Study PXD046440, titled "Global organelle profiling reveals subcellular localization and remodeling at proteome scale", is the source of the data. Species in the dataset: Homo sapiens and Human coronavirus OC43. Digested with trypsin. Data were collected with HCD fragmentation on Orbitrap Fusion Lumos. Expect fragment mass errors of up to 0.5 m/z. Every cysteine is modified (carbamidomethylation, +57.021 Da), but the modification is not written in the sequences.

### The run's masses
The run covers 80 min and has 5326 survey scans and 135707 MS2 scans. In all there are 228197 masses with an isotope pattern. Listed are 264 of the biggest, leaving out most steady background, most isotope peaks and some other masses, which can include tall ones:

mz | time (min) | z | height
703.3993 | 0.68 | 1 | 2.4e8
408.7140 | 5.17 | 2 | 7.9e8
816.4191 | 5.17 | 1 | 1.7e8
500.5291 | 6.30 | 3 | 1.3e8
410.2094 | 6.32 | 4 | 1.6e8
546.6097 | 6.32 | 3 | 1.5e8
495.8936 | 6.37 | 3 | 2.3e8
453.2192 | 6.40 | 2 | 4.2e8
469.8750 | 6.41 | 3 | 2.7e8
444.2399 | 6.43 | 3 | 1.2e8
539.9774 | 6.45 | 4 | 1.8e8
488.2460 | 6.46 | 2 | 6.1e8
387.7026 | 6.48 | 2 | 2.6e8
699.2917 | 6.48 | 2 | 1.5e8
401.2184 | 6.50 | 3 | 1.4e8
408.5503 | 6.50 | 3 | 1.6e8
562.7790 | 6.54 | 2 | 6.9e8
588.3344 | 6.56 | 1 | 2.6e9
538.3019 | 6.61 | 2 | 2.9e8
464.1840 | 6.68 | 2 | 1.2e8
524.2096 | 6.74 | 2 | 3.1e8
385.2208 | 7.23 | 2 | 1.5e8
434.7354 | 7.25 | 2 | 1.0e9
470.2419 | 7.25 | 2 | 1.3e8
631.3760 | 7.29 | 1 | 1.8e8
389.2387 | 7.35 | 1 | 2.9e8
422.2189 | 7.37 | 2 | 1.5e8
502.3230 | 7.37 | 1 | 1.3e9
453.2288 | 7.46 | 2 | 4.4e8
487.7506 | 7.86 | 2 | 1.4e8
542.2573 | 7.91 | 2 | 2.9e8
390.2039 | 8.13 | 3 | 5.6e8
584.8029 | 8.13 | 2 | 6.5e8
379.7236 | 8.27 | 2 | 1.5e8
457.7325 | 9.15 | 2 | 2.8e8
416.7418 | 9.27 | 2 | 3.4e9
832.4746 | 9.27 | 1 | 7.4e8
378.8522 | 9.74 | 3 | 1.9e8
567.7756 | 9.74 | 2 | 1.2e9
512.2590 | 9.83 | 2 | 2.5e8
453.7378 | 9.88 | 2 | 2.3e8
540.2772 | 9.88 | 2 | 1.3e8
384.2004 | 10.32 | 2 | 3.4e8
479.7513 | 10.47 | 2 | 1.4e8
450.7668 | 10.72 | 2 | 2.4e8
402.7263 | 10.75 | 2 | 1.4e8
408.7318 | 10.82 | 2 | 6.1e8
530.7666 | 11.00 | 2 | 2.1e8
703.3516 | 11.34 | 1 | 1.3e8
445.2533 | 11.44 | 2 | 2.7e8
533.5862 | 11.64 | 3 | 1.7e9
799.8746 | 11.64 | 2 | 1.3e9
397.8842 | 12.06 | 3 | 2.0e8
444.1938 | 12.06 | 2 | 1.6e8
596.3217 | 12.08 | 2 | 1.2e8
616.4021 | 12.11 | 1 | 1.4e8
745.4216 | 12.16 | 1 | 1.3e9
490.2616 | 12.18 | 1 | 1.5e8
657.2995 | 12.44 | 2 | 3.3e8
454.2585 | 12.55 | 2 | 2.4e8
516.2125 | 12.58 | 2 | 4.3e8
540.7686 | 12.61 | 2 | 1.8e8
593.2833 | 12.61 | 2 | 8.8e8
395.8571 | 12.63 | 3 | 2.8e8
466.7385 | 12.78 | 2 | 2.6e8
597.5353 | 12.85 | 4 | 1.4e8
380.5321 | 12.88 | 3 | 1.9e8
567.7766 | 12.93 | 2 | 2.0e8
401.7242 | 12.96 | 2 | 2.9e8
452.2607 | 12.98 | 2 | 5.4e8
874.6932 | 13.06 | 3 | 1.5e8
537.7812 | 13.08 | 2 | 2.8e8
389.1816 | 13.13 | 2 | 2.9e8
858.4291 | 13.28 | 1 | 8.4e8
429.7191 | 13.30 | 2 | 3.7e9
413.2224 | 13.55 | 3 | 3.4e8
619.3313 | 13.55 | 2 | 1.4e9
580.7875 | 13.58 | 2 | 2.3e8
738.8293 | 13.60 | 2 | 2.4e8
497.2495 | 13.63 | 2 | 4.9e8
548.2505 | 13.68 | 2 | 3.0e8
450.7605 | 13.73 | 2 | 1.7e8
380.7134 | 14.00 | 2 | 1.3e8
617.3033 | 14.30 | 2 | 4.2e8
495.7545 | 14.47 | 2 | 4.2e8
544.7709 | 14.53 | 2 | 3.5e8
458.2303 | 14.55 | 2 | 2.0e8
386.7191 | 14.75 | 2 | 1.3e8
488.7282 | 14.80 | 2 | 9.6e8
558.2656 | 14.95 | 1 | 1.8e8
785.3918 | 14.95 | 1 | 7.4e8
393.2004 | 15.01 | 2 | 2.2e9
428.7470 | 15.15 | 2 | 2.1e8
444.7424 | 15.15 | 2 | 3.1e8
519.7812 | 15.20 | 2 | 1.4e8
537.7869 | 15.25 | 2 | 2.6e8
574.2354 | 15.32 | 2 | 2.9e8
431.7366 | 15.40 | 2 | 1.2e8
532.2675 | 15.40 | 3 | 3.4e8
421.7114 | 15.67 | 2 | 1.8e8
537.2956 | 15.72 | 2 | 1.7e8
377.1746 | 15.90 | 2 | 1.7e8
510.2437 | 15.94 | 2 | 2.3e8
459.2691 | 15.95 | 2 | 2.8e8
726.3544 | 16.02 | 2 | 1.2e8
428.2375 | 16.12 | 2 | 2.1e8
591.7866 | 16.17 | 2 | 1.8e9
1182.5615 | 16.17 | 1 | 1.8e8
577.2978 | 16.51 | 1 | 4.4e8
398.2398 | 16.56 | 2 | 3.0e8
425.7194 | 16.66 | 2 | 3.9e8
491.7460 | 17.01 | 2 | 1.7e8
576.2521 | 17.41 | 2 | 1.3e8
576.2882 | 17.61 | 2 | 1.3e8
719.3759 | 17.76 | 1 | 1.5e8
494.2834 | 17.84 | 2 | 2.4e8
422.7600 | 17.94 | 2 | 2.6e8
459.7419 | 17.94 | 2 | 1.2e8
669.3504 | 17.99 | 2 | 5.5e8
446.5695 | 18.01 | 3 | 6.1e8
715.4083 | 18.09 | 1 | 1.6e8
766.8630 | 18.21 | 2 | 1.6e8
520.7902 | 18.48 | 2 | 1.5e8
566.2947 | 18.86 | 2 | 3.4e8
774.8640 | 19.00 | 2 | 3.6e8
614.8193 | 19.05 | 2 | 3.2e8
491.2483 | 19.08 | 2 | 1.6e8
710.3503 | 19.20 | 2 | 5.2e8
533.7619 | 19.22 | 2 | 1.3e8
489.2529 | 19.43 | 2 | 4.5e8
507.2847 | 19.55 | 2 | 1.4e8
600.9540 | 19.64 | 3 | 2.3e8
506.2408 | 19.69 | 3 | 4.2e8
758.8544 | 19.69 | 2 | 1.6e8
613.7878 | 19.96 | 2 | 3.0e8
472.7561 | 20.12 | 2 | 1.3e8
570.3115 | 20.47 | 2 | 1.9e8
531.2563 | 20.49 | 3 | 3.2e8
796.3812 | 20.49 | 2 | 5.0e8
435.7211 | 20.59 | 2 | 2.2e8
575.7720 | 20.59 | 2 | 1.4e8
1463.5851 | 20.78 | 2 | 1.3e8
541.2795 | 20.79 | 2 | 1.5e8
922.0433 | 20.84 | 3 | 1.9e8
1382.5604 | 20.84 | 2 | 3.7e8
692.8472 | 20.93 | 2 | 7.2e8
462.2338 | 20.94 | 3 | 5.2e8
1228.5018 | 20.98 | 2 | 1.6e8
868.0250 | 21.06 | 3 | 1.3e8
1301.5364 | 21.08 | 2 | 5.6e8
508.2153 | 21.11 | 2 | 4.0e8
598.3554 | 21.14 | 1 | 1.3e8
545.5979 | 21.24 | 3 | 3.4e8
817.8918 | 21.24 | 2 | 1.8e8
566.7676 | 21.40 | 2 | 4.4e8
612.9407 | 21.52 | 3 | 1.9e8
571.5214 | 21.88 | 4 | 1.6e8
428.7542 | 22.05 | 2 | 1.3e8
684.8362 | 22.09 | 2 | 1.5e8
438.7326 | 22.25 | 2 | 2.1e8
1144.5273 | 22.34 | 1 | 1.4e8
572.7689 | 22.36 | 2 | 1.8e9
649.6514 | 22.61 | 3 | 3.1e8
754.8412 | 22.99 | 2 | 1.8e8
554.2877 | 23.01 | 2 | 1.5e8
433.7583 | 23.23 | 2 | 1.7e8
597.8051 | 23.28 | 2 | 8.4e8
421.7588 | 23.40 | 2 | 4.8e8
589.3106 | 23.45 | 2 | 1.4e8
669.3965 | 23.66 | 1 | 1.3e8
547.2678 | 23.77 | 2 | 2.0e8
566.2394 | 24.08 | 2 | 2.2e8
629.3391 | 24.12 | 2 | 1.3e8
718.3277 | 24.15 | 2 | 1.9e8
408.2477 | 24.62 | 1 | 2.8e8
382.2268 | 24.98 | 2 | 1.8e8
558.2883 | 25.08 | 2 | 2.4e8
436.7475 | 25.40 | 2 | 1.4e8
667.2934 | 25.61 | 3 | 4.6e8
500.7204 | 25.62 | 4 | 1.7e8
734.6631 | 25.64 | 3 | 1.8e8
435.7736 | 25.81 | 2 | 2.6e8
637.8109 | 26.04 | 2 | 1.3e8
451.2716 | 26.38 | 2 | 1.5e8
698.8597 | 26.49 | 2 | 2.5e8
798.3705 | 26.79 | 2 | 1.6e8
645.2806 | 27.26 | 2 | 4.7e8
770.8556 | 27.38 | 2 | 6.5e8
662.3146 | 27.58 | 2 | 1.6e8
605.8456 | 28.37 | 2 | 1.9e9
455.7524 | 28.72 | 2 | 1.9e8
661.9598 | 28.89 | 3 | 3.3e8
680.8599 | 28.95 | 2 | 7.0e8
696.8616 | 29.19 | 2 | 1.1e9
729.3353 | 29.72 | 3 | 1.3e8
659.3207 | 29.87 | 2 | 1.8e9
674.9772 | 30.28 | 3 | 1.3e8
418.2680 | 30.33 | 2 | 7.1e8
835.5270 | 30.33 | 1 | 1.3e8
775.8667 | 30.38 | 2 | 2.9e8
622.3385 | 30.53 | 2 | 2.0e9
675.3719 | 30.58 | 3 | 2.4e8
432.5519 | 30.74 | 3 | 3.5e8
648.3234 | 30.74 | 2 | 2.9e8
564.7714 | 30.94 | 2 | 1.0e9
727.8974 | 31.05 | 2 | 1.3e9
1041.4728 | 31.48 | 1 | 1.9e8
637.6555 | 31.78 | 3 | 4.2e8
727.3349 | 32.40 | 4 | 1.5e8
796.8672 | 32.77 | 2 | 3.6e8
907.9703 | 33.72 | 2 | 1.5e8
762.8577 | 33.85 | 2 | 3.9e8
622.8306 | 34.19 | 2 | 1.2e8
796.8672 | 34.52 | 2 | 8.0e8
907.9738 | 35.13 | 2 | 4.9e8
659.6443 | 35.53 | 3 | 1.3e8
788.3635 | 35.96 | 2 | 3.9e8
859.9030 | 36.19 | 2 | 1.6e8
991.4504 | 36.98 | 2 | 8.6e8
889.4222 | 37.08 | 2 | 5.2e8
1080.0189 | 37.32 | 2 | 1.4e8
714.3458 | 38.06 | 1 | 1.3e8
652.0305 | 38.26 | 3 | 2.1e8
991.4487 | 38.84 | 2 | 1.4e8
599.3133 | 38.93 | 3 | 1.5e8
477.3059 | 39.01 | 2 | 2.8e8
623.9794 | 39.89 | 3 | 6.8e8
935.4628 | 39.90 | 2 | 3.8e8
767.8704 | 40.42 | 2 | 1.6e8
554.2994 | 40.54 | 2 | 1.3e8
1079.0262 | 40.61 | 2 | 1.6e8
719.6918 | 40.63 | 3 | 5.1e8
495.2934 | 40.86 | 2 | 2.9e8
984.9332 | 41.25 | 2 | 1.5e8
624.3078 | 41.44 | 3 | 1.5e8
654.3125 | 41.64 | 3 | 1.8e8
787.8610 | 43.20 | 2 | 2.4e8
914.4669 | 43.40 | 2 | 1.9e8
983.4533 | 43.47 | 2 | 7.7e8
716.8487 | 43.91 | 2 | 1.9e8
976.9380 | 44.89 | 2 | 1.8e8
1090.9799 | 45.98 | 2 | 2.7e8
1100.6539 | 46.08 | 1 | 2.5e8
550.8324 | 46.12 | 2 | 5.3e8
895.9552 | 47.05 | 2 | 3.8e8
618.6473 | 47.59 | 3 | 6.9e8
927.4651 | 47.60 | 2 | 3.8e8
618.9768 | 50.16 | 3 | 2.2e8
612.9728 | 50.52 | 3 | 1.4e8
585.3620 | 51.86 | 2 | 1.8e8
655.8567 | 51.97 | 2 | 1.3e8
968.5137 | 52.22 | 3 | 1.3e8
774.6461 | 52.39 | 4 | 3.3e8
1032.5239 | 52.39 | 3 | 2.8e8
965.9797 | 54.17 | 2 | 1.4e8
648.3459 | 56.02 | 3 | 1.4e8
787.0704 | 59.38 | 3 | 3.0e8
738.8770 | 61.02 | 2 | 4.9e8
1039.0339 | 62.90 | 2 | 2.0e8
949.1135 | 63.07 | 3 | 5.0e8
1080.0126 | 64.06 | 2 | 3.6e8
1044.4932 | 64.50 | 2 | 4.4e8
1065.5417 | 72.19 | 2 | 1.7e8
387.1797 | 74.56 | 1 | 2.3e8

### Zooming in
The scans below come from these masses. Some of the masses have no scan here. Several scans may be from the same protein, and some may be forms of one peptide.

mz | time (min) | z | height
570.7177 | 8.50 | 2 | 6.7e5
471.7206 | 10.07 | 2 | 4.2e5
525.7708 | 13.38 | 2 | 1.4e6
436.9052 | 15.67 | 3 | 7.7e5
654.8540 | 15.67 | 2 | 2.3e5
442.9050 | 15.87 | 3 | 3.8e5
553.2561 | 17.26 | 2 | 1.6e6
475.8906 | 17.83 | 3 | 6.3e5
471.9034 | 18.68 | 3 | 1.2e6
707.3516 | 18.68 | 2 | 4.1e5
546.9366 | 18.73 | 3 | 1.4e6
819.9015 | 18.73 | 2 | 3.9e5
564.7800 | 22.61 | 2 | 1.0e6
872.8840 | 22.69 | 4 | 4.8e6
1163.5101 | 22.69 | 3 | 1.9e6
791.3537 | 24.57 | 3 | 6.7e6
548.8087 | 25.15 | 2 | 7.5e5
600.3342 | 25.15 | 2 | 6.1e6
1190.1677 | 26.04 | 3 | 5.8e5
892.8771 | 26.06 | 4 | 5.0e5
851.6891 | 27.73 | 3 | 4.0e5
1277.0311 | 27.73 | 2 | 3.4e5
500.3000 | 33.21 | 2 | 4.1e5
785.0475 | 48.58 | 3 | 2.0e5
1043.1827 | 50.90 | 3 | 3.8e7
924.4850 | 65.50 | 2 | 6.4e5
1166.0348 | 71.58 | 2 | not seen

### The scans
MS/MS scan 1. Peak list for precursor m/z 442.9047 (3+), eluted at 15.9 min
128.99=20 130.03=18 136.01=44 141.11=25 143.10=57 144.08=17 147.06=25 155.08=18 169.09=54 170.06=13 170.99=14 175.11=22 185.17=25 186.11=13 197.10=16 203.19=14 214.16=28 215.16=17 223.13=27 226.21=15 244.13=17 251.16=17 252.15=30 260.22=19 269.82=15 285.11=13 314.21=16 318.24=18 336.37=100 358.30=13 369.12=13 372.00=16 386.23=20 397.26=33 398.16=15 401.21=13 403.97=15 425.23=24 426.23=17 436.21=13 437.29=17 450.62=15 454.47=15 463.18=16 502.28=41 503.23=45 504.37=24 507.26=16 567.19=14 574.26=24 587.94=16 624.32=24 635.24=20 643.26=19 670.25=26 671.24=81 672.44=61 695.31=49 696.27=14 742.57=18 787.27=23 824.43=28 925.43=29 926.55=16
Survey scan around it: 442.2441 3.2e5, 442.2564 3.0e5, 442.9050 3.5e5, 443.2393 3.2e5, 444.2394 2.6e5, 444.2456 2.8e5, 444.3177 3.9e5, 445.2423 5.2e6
Ion assignments: [(147.06, "y1"), (214.16, "b2"), (260.22, "y2"), (397.26, "y3"), (463.18, "y8++"), (503.23, "b5"), (624.32, "y5"), (695.31, "y6"), (696.27, "y6 13C"), (824.43, "y7"), (925.43, "y8"), (926.55, "y8 13C")]
Top candidate: VNSTTEANIHLK
Estimated confidence: 99%
Protein: Protein moonraker (KIAA0753, Q2KHM9)

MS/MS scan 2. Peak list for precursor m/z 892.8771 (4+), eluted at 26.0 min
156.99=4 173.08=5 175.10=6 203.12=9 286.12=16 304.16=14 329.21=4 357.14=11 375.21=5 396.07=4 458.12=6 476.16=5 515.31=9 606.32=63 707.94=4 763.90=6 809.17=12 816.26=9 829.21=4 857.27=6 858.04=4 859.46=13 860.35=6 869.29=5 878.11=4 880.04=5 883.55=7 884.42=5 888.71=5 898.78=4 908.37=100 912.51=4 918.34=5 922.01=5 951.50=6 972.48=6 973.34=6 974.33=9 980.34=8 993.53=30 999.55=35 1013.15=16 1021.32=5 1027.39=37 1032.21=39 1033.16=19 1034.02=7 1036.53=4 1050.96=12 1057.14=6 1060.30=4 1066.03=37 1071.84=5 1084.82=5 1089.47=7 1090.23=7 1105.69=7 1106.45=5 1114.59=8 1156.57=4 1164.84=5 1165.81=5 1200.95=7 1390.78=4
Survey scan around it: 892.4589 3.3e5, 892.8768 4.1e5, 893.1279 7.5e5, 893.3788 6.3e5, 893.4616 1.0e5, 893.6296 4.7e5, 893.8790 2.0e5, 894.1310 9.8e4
Ion assignments: [(203.12, "b2"), (286.12, "b3-H2O"), (304.16, "b3"), (357.14, "b4-H2O"), (375.21, "b4"), (476.16, "b5"), (515.31, "y4"), (606.32, "y10++"), (816.26, "y14++"), (829.21, "b18-H3PO4++"), (859.46, "b10-H2O or y15++"), (972.48, "y17++"), (999.55, "y29-H3PO4+++"), (1013.15, "y28+++ or b30-H2O+++"), (1032.21, "y29+++"), (1036.53, "y18++"), (1114.59, "y20-H3PO4++ or a13")]
Top candidate: SDTATGGESAGHATSS(+79.97)QEPSGCSDQRPAEDLNIR
Estimated confidence: 50%
Alternatives: SDTATGGESAGHATS(+79.97)SQEPSGCSDQRPAEDLNIR [40%]; SDTATGGESAGHAT(+79.97)SSQEPSGCSDQRPAEDLNIR [5%]
Same sequence; the site is what is uncertain.
Protein: UBX domain-containing protein 4 (UBXN4, Q92575)

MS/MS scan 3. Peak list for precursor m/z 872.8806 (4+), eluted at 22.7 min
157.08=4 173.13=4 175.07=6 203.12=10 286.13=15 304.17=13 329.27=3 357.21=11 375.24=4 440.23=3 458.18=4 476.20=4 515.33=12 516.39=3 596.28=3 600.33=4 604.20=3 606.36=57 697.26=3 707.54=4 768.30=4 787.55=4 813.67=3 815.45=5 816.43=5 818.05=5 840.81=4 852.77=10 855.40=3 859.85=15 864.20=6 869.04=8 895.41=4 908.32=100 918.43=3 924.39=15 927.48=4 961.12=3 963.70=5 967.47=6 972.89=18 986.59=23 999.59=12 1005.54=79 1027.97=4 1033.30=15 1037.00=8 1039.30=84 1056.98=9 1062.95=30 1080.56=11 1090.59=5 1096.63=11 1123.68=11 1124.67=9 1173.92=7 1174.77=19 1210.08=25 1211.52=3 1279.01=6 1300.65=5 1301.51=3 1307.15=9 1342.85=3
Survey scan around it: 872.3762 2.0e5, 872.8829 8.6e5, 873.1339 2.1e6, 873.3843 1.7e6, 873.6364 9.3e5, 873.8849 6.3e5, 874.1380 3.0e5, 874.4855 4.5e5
Ion assignments: [(157.08, "y1-H2O"), (203.12, "b2"), (286.13, "b3-H2O"), (304.17, "b3"), (357.21, "b4-H2O"), (375.24, "b4"), (458.18, "b5-H2O"), (476.20, "b5"), (515.33, "y4"), (516.39, "y4 13C"), (606.36, "y10++"), (707.54, "y12++"), (787.55, "y13++"), (852.77, "y23+++"), (859.85, "y15++"), (908.32, "y16++"), (924.39, "y26+++"), (927.48, "y8"), (972.89, "y17++"), (1005.54, "y29+++"), (1062.95, "y31+++"), (1096.63, "y32+++"), (1123.68, "y20++"), (1211.52, "y10")]
Top candidate: SDTATGGESAGHATSSQEPSGCSDQRPAEDLNIR
Estimated confidence: 90%
Protein: UBX domain-containing protein 4 (UBXN4, Q92575)

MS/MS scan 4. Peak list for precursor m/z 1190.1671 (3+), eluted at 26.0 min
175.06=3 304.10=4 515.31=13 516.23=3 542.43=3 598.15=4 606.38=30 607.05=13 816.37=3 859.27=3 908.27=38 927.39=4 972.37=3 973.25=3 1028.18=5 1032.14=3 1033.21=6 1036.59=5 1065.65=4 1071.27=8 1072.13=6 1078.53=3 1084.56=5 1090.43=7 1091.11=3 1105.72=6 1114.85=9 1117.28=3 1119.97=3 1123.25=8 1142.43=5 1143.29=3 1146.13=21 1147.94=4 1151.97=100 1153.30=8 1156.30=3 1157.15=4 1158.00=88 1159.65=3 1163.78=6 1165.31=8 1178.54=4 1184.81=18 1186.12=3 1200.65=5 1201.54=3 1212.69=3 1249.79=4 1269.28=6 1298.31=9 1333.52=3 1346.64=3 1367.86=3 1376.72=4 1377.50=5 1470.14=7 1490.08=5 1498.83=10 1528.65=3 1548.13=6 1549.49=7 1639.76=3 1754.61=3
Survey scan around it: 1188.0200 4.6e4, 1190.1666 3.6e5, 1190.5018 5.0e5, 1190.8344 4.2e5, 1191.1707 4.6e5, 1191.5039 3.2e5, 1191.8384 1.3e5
Compared with scan 3, the neutral mass is about 79.99 Da heavier. Recurring here: scan 3's b3, y4, y8, y10++ and y16++. Moved by the same mass, divided by the ion's charge: scan 3's y20++ to 1163.78, y32+++ to 1123.25.
Ion assignments: [(304.10, "b3"), (515.31, "y4"), (516.23, "y4 13C"), (542.43, "y9++"), (606.38, "y10++"), (908.27, "y16++"), (927.39, "y8"), (972.37, "y17++"), (1036.59, "y18++"), (1078.53, "b22++"), (1114.85, "y20-H3PO4++"), (1119.97, "y19++"), (1123.25, "y32+++"), (1142.43, "b13"), (1143.29, "b13 13C"), (1158.00, "precursor-H3PO4+++"), (1163.78, "y20++"), (1165.31, "y21-H3PO4++"), (1200.65, "y22-H3PO4++"), (1249.79, "y22++"), (1269.28, "y23-H3PO4++"), (1346.64, "y24++"), (1376.72, "y26-H3PO4++"), (1490.08, "y27++"), (1754.61, "b18")]
Top candidate: SDTATGGESAGHATSS(+79.97)QEPSGCSDQRPAEDLNIR
Estimated confidence: 75%
Alternatives: SDTATGGESAGHATS(+79.97)SQEPSGCSDQRPAEDLNIR [15%]; SDTATGGESAGHAT(+79.97)SSQEPSGCSDQRPAEDLNIR [5%]
Same sequence; the site is what is uncertain.
Protein: UBX domain-containing protein 4 (UBXN4, Q92575)

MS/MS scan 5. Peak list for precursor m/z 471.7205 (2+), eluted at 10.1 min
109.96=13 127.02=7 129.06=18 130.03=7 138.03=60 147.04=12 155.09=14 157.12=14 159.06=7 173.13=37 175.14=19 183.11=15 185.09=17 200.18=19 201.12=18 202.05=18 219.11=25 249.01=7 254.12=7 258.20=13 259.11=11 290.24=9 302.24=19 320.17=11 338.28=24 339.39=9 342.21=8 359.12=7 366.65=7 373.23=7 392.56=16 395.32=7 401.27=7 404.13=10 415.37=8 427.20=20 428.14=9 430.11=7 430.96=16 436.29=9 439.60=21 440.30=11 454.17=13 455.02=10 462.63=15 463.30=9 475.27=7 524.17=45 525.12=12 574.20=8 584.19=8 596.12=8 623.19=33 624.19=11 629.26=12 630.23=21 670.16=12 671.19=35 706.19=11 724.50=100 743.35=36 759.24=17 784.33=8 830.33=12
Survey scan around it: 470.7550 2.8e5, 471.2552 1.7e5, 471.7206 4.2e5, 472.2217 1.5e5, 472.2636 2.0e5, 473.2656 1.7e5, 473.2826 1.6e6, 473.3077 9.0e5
Ion assignments: [(157.12, "y1-H2O"), (175.14, "y1"), (219.11, "b2"), (302.24, "b3-H2O"), (320.17, "b3"), (338.28, "y2"), (401.27, "b4-H2O"), (436.29, "y7++"), (462.63, "precursor-H2O++"), (524.17, "y4"), (525.12, "y4 13C"), (623.19, "y5"), (624.19, "y5 13C"), (724.50, "y6")]
Top candidate: AM(+15.99)TVGEYR
Estimated confidence: 99%
Protein: Lysine-specific demethylase 4D (KDM4D, Q6B0I6) (or a close relative)

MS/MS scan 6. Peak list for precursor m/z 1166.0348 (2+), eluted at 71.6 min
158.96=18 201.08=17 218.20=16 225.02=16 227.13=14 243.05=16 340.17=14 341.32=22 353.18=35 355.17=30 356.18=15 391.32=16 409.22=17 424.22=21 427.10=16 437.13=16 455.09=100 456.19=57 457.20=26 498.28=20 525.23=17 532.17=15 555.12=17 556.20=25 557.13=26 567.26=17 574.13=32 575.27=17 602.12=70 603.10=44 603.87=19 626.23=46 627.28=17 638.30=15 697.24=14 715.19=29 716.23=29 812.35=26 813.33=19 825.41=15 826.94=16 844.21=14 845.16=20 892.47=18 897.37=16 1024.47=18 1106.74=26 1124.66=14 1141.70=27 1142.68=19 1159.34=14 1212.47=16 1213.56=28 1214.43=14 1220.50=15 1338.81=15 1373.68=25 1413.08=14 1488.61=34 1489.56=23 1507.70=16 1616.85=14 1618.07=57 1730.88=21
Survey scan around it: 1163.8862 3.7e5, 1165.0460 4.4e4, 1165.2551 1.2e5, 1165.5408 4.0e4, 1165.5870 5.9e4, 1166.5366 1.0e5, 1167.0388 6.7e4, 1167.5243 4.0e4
Ion assignments: [(158.96, "Imm-W"), (201.08, "y2-NH3"), (218.20, "y2"), (225.02, "b2"), (340.17, "b3"), (355.17, "y3"), (427.10, "a4"), (437.13, "b4-H2O"), (455.09, "b4"), (456.19, "y4"), (555.12, "y5"), (574.13, "a5"), (602.12, "b5"), (626.23, "y6"), (627.28, "y6 13C"), (697.24, "b6-H2O"), (715.19, "b6"), (812.35, "y7"), (844.21, "b7"), (1212.47, "y11")]
Top candidate: (-17.03)-QLDDFLEDCASELWAVTHAK
Estimated confidence: 99%
Protein: Protein moonraker (KIAA0753, Q2KHM9)

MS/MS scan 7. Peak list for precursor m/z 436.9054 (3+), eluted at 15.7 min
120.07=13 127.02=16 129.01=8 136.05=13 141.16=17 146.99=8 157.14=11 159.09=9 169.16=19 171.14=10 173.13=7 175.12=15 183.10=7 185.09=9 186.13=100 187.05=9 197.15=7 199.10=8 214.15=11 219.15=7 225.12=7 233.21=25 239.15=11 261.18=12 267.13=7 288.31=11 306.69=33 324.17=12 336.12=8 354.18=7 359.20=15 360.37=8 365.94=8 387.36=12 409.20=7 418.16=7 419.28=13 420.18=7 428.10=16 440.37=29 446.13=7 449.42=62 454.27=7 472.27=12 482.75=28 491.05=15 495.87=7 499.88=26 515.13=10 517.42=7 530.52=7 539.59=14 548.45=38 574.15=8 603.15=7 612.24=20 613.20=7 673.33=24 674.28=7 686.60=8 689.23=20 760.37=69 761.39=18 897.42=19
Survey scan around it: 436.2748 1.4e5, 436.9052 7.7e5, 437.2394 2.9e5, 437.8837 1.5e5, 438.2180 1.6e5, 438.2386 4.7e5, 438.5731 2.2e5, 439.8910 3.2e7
Ion assignments: [(175.12, "y1"), (186.13, "a2"), (214.15, "b2"), (359.20, "y3"), (419.28, "b8++"), (440.37, "y8-H2O++"), (449.42, "y8++"), (454.27, "y4-H2O"), (472.27, "y4"), (499.88, "y9++"), (548.45, "y10++"), (673.33, "y6"), (674.28, "y6 13C"), (760.37, "y7"), (761.39, "y7 13C"), (897.42, "y8")]
Top candidate: NVPTHSSNLAIR
Estimated confidence: 99%
Protein: Protein moonraker (KIAA0753, Q2KHM9)

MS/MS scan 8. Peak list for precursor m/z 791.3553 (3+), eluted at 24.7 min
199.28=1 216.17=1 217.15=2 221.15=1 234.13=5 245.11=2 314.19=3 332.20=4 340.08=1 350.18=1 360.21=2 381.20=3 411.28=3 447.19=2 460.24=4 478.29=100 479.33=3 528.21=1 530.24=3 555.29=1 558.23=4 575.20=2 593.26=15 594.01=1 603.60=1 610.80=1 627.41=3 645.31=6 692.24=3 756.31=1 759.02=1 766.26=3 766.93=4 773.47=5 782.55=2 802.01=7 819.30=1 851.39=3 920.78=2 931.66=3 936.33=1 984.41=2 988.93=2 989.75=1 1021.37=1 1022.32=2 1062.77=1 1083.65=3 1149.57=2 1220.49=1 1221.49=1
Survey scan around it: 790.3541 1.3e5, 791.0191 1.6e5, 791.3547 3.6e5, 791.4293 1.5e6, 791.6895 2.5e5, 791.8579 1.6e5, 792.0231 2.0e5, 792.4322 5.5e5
Ion assignments: [(411.28, "y6++"), (645.31, "b11++"), (692.24, "y5"), (766.26, "y12++"), (802.01, "y13++"), (851.39, "y14++"), (931.66, "y15++"), (988.93, "y16++"), (1083.65, "y8")]
Top candidate: FTM(+15.99)DCVAPTIHVYEHHENR
Estimated confidence: 99%
Protein: ER membrane protein complex subunit 8 (EMC8, O43402)

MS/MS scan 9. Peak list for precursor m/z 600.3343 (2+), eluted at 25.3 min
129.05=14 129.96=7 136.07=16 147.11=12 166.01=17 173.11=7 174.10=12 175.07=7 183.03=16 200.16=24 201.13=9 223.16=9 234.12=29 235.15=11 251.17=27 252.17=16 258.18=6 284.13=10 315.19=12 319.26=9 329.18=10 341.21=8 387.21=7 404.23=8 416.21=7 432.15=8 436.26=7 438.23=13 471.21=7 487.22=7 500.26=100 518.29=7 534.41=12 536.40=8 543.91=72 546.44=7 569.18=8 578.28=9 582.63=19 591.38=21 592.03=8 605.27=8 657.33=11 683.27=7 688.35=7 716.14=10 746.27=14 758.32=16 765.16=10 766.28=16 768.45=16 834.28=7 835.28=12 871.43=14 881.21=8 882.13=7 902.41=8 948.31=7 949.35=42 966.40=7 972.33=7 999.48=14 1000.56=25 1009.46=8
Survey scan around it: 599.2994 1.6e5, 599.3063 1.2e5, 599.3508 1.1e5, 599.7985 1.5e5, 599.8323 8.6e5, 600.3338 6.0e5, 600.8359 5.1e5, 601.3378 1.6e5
Ion assignments: [(129.05, "y1-H2O"), (147.11, "y1"), (183.03, "b2-NH3"), (200.16, "b2 or y2-H2O"), (315.19, "y3"), (329.18, "b3"), (416.21, "y4"), (436.26, "y8++"), (543.91, "y5"), (591.38, "precursor-H2O++"), (657.33, "y6"), (758.32, "y7"), (766.28, "b7-H2O"), (871.43, "y8"), (1000.56, "y9")]
Top candidate: AQELTLQTPAK
Estimated confidence: 99%
Protein: Lysine-specific demethylase 4D (KDM4D, Q6B0I6)

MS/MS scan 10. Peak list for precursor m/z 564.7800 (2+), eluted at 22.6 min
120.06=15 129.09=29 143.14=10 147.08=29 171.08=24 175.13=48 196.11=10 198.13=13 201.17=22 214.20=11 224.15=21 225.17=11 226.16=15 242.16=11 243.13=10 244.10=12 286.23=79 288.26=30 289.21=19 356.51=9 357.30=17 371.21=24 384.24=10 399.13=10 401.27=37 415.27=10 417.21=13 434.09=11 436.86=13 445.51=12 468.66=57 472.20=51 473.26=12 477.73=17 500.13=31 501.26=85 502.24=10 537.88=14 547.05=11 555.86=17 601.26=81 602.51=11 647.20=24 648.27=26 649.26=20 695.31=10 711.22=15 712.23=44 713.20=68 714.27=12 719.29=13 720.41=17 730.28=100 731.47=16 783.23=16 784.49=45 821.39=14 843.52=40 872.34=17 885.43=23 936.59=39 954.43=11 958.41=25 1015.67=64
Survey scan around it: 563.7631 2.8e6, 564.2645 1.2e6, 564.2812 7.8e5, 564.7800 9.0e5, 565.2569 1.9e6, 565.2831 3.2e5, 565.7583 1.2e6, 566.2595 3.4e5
Ion assignments: [(143.14, "a2"), (171.08, "b2"), (175.13, "y1"), (286.23, "b3"), (371.21, "a4"), (399.13, "b4"), (401.27, "y3"), (472.20, "y4"), (473.26, "y4 13C"), (555.86, "precursor-H2O++"), (601.26, "y5"), (730.28, "y6"), (731.47, "y6 13C"), (843.52, "y7"), (954.43, "b9"), (958.41, "y8")]
Top candidate: LGDLEEAPER
Estimated confidence: 99%
Protein: Sodium-dependent phosphate transporter 1 (SLC20A1, Q8WUM9)

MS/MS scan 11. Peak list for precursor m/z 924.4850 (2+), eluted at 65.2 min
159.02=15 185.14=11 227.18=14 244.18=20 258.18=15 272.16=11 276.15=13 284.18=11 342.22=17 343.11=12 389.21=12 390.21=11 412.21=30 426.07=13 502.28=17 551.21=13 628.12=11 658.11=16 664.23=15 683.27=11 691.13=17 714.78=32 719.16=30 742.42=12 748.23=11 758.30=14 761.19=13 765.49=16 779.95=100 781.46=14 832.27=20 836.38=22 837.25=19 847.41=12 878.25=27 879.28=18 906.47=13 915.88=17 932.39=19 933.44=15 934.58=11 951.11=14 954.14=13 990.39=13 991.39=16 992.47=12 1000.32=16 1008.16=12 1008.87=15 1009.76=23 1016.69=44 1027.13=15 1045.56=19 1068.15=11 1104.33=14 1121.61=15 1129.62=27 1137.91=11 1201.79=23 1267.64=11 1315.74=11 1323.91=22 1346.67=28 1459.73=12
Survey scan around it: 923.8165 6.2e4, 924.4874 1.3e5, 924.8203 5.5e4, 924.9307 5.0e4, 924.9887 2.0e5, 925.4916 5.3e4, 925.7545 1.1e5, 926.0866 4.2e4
Ion assignments: [(159.02, "Imm-W"), (258.18, "y2-H2O"), (276.15, "y2"), (389.21, "y3"), (412.21, "b3"), (502.28, "y4"), (719.16, "b6 or y13++"), (832.27, "b7"), (990.39, "b9"), (1016.69, "y9"), (1129.62, "y10"), (1323.91, "y12"), (1346.67, "b12"), (1459.73, "b13")]
Top candidate: (-17.03)-QWNLGHLGTIQDLLEK
Estimated confidence: 99%
Protein: Lysine-specific demethylase 4D (KDM4D, Q6B0I6)

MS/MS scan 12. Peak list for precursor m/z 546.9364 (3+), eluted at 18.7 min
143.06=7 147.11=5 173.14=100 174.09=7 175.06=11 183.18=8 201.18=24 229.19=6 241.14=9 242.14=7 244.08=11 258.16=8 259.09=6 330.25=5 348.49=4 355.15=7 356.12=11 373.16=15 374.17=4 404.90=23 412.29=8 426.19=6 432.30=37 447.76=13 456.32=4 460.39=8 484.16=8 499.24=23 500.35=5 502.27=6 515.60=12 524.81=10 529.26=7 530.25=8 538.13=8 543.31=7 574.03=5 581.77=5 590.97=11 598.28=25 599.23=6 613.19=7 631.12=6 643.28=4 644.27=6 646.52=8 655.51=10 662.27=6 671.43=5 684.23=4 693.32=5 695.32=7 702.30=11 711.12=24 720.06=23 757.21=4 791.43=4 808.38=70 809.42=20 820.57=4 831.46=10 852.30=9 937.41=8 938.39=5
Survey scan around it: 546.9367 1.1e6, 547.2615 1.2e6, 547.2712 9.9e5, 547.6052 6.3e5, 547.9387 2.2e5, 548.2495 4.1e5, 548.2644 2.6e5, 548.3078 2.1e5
Ion assignments: [(147.11, "y1"), (173.14, "a2"), (183.18, "b2-H2O"), (201.18, "b2"), (258.16, "y2-NH3"), (330.25, "b3"), (356.12, "y9+++ or y6++"), (404.90, "y7++"), (412.29, "y3"), (499.24, "y4"), (500.35, "y4 13C"), (590.97, "y10++"), (598.28, "y5"), (599.23, "y5 13C"), (655.51, "y11++"), (684.23, "b6-H2O"), (702.30, "b6"), (720.06, "y12++"), (808.38, "y7"), (809.42, "y7 13C"), (831.46, "b7"), (937.41, "y8"), (938.39, "y8 13C")]
Top candidate: SLEEDQEPIVSHQK
Estimated confidence: 99%
Protein: Elongin-A (ELOA, Q14241)

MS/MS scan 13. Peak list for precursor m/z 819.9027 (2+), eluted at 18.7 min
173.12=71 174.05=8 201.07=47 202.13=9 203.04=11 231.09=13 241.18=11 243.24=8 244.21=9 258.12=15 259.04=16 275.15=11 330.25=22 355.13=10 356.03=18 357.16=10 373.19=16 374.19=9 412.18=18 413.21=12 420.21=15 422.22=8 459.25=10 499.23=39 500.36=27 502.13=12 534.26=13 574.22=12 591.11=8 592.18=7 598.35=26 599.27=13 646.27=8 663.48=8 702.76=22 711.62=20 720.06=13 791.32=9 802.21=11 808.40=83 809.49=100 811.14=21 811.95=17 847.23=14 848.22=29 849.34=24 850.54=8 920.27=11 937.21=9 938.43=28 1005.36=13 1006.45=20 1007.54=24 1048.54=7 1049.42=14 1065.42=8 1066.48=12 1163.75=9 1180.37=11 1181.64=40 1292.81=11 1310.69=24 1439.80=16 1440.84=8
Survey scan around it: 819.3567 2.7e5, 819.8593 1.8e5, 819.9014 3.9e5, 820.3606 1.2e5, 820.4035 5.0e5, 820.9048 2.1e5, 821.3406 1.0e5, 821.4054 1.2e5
Same neutral mass as scan 12, at another charge and at about the same time. The peaks in common include that scan's b2, b3, y3, y4, y5, y7, y10++ and y12++.
Ion assignments: [(173.12, "a2"), (201.07, "b2"), (258.12, "y2-NH3"), (275.15, "y2"), (330.25, "b3"), (412.18, "y3"), (459.25, "b4"), (499.23, "y4"), (574.22, "b5"), (591.11, "y10++"), (598.35, "y5"), (599.27, "y5 13C"), (720.06, "y12++"), (808.40, "y7"), (811.14, "precursor-H2O++"), (1048.54, "y9-NH3"), (1065.42, "y9"), (1180.37, "y10")]
Top candidate: SLEEDQEPIVSHQK
Estimated confidence: 99%
Protein: Elongin-A (ELOA, Q14241)

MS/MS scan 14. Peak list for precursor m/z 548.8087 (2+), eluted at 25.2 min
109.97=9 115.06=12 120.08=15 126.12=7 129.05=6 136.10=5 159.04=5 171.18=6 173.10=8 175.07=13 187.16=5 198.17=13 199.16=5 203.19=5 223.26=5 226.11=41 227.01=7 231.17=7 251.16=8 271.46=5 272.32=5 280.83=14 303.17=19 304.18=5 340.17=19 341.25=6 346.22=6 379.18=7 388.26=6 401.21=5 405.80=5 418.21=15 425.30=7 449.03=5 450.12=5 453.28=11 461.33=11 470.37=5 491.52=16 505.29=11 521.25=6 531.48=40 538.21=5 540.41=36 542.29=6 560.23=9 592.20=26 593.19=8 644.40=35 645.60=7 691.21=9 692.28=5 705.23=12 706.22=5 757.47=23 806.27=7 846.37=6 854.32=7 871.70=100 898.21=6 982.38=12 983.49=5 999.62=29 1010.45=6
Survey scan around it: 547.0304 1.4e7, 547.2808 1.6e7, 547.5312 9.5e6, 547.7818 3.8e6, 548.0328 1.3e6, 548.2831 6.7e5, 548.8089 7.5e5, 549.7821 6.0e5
Ion assignments: [(175.07, "y1"), (198.17, "a2"), (226.11, "b2"), (304.18, "y2"), (340.17, "b3"), (401.21, "y3-NH3"), (418.21, "y3"), (425.30, "a4"), (453.28, "b4"), (491.52, "y8-H2O++"), (531.48, "y4"), (644.40, "y5"), (645.60, "y5 13C"), (757.47, "y6"), (871.70, "y7"), (999.62, "y8")]
Top candidate: PQNLLINER
Estimated confidence: 99%
Protein: Cyclin-dependent kinase 18 (CDK18, Q07002) (or a close relative)

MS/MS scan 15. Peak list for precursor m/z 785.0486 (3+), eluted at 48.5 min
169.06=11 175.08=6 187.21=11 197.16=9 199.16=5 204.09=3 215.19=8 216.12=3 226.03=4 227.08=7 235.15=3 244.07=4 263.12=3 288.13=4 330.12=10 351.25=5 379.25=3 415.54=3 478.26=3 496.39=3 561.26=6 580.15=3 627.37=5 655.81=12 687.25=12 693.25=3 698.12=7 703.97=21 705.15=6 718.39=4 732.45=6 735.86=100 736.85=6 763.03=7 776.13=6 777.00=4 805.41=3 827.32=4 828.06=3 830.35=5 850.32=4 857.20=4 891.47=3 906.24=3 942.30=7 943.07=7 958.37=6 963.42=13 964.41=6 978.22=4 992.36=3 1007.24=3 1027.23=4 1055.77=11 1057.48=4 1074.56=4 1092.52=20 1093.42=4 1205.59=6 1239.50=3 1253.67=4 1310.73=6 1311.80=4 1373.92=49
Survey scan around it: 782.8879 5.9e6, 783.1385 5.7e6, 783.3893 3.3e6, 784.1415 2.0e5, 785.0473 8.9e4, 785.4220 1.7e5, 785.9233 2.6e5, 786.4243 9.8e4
Ion assignments: [(175.08, "y1"), (226.03, "b2-H2O"), (227.08, "b2-NH3"), (244.07, "b2"), (288.13, "y2"), (627.37, "y10++"), (655.81, "y11++"), (693.25, "y5"), (703.97, "y18+++"), (830.35, "y6"), (958.37, "y7"), (1007.24, "y17++"), (1055.77, "y18++"), (1057.48, "y8"), (1253.67, "y10"), (1310.73, "y11"), (1311.80, "y11 13C")]
Top candidate: ENPETEEDVGPVVQHIYELR
Estimated confidence: 99%
Protein: Integrin alpha-V (ITGAV, P06756)

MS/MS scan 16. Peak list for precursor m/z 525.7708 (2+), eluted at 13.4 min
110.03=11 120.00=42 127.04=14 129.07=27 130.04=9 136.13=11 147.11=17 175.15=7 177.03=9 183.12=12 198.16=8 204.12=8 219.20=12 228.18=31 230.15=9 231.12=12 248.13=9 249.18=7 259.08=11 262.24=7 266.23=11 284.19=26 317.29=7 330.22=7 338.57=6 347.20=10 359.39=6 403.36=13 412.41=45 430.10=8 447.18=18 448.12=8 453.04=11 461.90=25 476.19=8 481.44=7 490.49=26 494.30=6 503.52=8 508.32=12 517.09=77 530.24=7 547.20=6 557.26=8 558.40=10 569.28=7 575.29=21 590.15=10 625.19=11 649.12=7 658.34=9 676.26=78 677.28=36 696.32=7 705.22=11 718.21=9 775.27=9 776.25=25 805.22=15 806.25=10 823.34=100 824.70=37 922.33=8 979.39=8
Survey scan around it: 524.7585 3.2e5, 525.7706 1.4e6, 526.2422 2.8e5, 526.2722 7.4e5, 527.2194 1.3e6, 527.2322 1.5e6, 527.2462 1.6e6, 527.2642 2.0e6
Ion assignments: [(110.03, "Imm-H"), (120.00, "Imm-F"), (129.07, "b2"), (136.13, "Imm-Y"), (147.11, "y1"), (228.18, "b3"), (266.23, "y2-H2O"), (284.19, "y2"), (347.20, "a4"), (412.41, "y6++"), (447.18, "y3"), (461.90, "y7++"), (476.19, "b5"), (481.44, "y8-H2O++"), (490.49, "y8++"), (517.09, "precursor-H2O++"), (557.26, "y4-H2O"), (575.29, "y4"), (658.34, "y5-H2O"), (676.26, "y5"), (677.28, "y5 13C"), (823.34, "y6"), (979.39, "y8")]
Top candidate: AGVFTQYHK
Estimated confidence: 99%
Protein: Lysine-specific demethylase 4D (KDM4D, Q6B0I6)

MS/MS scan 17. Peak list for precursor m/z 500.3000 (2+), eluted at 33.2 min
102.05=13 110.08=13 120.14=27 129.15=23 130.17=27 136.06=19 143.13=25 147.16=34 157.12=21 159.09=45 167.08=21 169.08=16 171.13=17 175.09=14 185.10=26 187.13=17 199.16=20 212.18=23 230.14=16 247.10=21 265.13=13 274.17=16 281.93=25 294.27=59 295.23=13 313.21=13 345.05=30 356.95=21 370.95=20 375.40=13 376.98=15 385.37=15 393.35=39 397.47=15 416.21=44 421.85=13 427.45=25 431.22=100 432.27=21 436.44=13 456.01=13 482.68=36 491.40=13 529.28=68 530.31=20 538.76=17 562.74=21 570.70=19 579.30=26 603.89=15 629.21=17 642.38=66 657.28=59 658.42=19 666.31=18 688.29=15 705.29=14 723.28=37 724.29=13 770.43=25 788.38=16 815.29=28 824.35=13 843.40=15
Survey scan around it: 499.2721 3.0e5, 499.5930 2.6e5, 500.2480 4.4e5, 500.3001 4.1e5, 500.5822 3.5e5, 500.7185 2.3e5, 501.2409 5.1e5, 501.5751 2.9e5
Ion assignments: [(129.15, "b2"), (175.09, "y1"), (230.14, "b3"), (265.13, "y5++"), (345.05, "y3"), (416.21, "y4"), (436.44, "y8++"), (491.40, "precursor-H2O++"), (529.28, "y5"), (530.31, "y5 13C"), (642.38, "y6"), (770.43, "y7")]
Top candidate: AGTQLLAGLR
Estimated confidence: 95%
Protein: Integrin alpha-V (ITGAV, P06756)

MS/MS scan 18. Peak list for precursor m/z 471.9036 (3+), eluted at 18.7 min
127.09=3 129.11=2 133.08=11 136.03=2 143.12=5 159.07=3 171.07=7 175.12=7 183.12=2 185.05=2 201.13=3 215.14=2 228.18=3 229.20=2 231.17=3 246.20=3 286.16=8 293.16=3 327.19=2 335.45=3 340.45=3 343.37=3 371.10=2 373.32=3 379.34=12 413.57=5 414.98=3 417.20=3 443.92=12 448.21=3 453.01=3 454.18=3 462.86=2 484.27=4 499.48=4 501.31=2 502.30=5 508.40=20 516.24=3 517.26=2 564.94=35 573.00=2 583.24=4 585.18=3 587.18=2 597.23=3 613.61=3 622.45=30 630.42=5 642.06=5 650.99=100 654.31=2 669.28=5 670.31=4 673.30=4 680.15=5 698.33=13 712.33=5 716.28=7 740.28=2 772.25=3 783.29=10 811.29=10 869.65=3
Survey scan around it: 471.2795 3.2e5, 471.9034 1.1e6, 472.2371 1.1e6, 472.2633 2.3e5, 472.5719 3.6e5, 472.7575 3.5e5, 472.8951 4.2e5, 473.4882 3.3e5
Relative to scan 10, the neutral mass is about 285.14 Da heavier. Shared peaks include scan 10's b2, b3 and y1.
Ion assignments: [(143.12, "a2"), (171.07, "b2"), (175.12, "y1"), (286.16, "b3"), (379.34, "y6++"), (443.92, "y7++"), (508.40, "y8++"), (564.94, "y9++"), (622.45, "y10++"), (650.99, "y11++")]
Top candidate: LGDLEEAPERER
Estimated confidence: 98%
Protein: Sodium-dependent phosphate transporter 1 (SLC20A1, Q8WUM9)

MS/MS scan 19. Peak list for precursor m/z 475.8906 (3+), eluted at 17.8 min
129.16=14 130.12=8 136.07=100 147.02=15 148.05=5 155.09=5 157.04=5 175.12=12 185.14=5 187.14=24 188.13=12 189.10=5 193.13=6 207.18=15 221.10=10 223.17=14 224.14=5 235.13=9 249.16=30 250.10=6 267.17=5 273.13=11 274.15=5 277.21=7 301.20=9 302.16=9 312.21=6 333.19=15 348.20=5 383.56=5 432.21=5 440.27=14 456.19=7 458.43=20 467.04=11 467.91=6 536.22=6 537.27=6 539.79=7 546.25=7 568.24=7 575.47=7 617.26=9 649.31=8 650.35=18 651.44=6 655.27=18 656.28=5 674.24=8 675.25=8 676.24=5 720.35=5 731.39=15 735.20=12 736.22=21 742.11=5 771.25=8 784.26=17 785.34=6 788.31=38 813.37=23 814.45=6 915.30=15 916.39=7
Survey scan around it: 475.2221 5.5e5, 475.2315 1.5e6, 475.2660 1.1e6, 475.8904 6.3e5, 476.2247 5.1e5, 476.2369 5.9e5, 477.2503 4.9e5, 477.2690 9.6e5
Ion assignments: [(136.07, "Imm-Y"), (175.12, "y1"), (249.16, "a2"), (277.21, "b2"), (312.21, "y2"), (348.20, "b3"), (440.27, "y4"), (458.43, "y8++"), (539.79, "y9++"), (568.24, "y5"), (575.47, "y10++"), (617.26, "b11-H2O++"), (655.27, "y6"), (656.28, "y6 13C"), (771.25, "b6"), (784.26, "y7"), (785.34, "y7 13C"), (915.30, "y8"), (916.39, "y8 13C")]
Top candidate: YIAYMESQGAHR
Estimated confidence: 99%
Protein: Lysine-specific demethylase 4D (KDM4D, Q6B0I6)

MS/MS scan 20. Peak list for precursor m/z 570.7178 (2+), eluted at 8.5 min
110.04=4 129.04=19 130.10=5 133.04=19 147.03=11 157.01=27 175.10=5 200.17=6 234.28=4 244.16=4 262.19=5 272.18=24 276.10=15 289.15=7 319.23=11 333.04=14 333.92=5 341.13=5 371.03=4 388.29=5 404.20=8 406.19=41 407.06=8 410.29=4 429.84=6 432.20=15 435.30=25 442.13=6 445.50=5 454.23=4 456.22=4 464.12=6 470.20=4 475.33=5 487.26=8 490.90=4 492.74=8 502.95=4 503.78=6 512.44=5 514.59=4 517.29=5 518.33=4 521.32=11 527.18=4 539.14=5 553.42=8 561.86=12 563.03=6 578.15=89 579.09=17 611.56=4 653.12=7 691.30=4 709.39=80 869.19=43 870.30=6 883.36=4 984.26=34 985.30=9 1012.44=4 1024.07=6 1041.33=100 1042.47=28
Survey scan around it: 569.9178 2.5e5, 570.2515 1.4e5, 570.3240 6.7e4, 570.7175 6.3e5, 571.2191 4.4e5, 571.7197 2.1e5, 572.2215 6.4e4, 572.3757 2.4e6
Ion assignments: [(129.04, "a2 or y1-H2O"), (147.03, "y1"), (157.01, "b2"), (262.19, "y2"), (272.18, "b3"), (319.23, "y3"), (388.29, "y4-H2O"), (404.20, "a4"), (406.19, "y4"), (407.06, "y4 13C"), (432.20, "b4"), (435.30, "y8++"), (492.74, "y9++"), (521.32, "y5 or y10++"), (561.86, "precursor-H2O++"), (578.15, "y6"), (579.09, "y6 13C"), (691.30, "y7-H2O"), (709.39, "y7"), (869.19, "y8"), (870.30, "y8 13C"), (984.26, "y9"), (985.30, "y9 13C"), (1041.33, "y10"), (1042.47, "y10 13C")]
Top candidate: VGDCMGDSGDK
Estimated confidence: 99%
Protein: Sodium-dependent phosphate transporter 1 (SLC20A1, Q8WUM9)

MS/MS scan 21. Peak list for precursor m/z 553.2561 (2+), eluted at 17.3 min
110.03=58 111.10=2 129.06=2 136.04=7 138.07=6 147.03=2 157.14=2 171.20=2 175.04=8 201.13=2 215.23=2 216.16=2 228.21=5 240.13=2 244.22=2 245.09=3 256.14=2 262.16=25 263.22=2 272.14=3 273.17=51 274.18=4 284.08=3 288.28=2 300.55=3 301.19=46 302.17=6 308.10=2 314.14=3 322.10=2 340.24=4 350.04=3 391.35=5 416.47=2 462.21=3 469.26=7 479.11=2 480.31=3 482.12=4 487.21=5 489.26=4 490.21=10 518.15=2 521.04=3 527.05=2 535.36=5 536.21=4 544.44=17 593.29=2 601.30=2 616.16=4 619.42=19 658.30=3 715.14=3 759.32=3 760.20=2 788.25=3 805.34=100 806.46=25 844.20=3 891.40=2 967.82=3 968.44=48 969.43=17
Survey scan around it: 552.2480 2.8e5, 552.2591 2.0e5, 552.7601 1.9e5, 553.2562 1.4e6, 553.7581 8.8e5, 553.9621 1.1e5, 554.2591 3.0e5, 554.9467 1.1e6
Ion assignments: [(136.04, "Imm-Y"), (157.14, "y1-H2O"), (175.04, "y1"), (244.22, "y2-H2O"), (245.09, "y2-NH3"), (262.16, "y2"), (273.17, "a2"), (301.19, "b2"), (391.35, "y3"), (469.26, "b3-H2O"), (487.21, "b3"), (490.21, "y4"), (544.44, "precursor-H2O++"), (601.30, "y5-H2O"), (616.16, "b4"), (619.42, "y5"), (805.34, "y6"), (806.46, "y6 13C"), (968.44, "y7"), (969.43, "y7 13C")]
Top candidate: HYWEVESR
Estimated confidence: 99%
Protein: E3 ubiquitin-protein ligase TRIM4 (TRIM4, Q9C037)

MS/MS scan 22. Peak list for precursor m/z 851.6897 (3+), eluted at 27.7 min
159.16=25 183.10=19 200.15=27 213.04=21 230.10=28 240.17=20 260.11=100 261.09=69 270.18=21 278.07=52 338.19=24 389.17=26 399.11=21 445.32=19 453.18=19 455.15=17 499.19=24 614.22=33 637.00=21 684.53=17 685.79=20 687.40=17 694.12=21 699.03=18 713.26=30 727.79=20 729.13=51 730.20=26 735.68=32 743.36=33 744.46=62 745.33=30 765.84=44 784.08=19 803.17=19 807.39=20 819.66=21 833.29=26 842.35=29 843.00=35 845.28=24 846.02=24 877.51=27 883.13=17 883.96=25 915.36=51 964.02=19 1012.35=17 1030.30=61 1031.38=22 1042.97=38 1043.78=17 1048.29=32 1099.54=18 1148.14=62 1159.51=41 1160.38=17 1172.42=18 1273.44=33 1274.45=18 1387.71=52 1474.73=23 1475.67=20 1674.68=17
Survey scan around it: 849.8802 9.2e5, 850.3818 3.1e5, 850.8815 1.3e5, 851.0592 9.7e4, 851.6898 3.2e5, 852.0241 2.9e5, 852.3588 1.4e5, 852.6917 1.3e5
Ion assignments: [(159.16, "Imm-W"), (260.11, "y2-H2O"), (270.18, "b2"), (278.07, "y2"), (389.17, "y3-NH3"), (499.19, "b4"), (614.22, "b5"), (694.12, "b12++"), (729.13, "b6"), (730.20, "b6 13C"), (735.68, "b13-H2O++"), (744.46, "b13++"), (915.36, "b8"), (1012.35, "b9-H2O"), (1030.30, "b9"), (1031.38, "b9 13C"), (1159.51, "b10"), (1160.38, "b10 13C"), (1273.44, "b11"), (1274.45, "b11 13C"), (1387.71, "b12"), (1674.68, "b14")]
Top candidate: LRTQDDGEDENNTWNGNSTQQM
Estimated confidence: 99%
Protein: UBX domain-containing protein 4 (UBXN4, Q92575)

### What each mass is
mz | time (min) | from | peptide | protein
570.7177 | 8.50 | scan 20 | VGDCMGDSGDK | SLC20A1
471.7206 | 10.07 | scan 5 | AM(+15.99)TVGEYR | KDM4D (or a close relative)
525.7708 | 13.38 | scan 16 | AGVFTQYHK | KDM4D
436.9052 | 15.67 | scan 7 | NVPTHSSNLAIR | KIAA0753
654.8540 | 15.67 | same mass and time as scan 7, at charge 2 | NVPTHSSNLAIR | KIAA0753
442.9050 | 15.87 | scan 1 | VNSTTEANIHLK | KIAA0753
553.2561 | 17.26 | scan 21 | HYWEVESR | TRIM4
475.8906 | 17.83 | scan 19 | YIAYMESQGAHR | KDM4D
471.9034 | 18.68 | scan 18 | LGDLEEAPERER | SLC20A1
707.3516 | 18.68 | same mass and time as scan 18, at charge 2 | LGDLEEAPERER | SLC20A1
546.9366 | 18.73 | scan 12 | SLEEDQEPIVSHQK | ELOA
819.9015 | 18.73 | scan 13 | SLEEDQEPIVSHQK | ELOA
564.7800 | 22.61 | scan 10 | LGDLEEAPER | SLC20A1
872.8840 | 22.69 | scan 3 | SDTATGGESAGHATSSQEPSGCSDQRPAEDLNIR | UBXN4
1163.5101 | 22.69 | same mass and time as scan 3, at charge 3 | SDTATGGESAGHATSSQEPSGCSDQRPAEDLNIR | UBXN4
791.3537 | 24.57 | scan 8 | FTM(+15.99)DCVAPTIHVYEHHENR | EMC8
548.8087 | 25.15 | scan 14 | PQNLLINER | CDK18 (or a close relative)
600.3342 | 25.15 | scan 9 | AQELTLQTPAK | KDM4D
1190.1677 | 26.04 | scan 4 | SDTATGGESAGHATSS(+79.97)QEPSGCSDQRPAEDLNIR (site uncertain) | UBXN4
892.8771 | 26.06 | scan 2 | SDTATGGESAGHATSS(+79.97)QEPSGCSDQRPAEDLNIR (site uncertain) | UBXN4
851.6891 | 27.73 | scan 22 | LRTQDDGEDENNTWNGNSTQQM | UBXN4
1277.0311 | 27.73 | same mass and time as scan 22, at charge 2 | LRTQDDGEDENNTWNGNSTQQM | UBXN4
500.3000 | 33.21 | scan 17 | AGTQLLAGLR | ITGAV
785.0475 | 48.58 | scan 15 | ENPETEEDVGPVVQHIYELR | ITGAV
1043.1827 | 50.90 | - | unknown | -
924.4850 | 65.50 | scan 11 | (-17.03)-QWNLGHLGTIQDLLEK | KDM4D
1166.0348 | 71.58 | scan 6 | (-17.03)-QLDDFLEDCASELWAVTHAK | KIAA0753

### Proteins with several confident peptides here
- Scans 1, 6 and 7: 3 peptides of Protein moonraker (KIAA0753, Q2KHM9). These scans cover residues 39-50, 698-709 and 737-756 of its 967 residues.
- Scans 2, 3, 4 and 22: 2 peptides of UBX domain-containing protein 4 (UBXN4, Q92575). These scans cover residues 165-198 and 487-508 of its 508 residues.
- Scans 5, 9, 11, 16 and 19: 5 peptides of Lysine-specific demethylase 4D (KDM4D, Q6B0I6). These scans cover residues 34-45, 83-91, 95-102, 151-166 and 462-472 of its 523 residues. 1 of the peptides could also come from a close relative.
- Scans 10, 18 and 20: 3 peptides of Sodium-dependent phosphate transporter 1 (SLC20A1, Q8WUM9). These scans cover residues 321-332 and 400-410 of its 679 residues.
- Scans 15 and 17: 2 peptides of Integrin alpha-V (ITGAV, P06756). These scans cover residues 719-728 and 794-813 of its 1048 residues.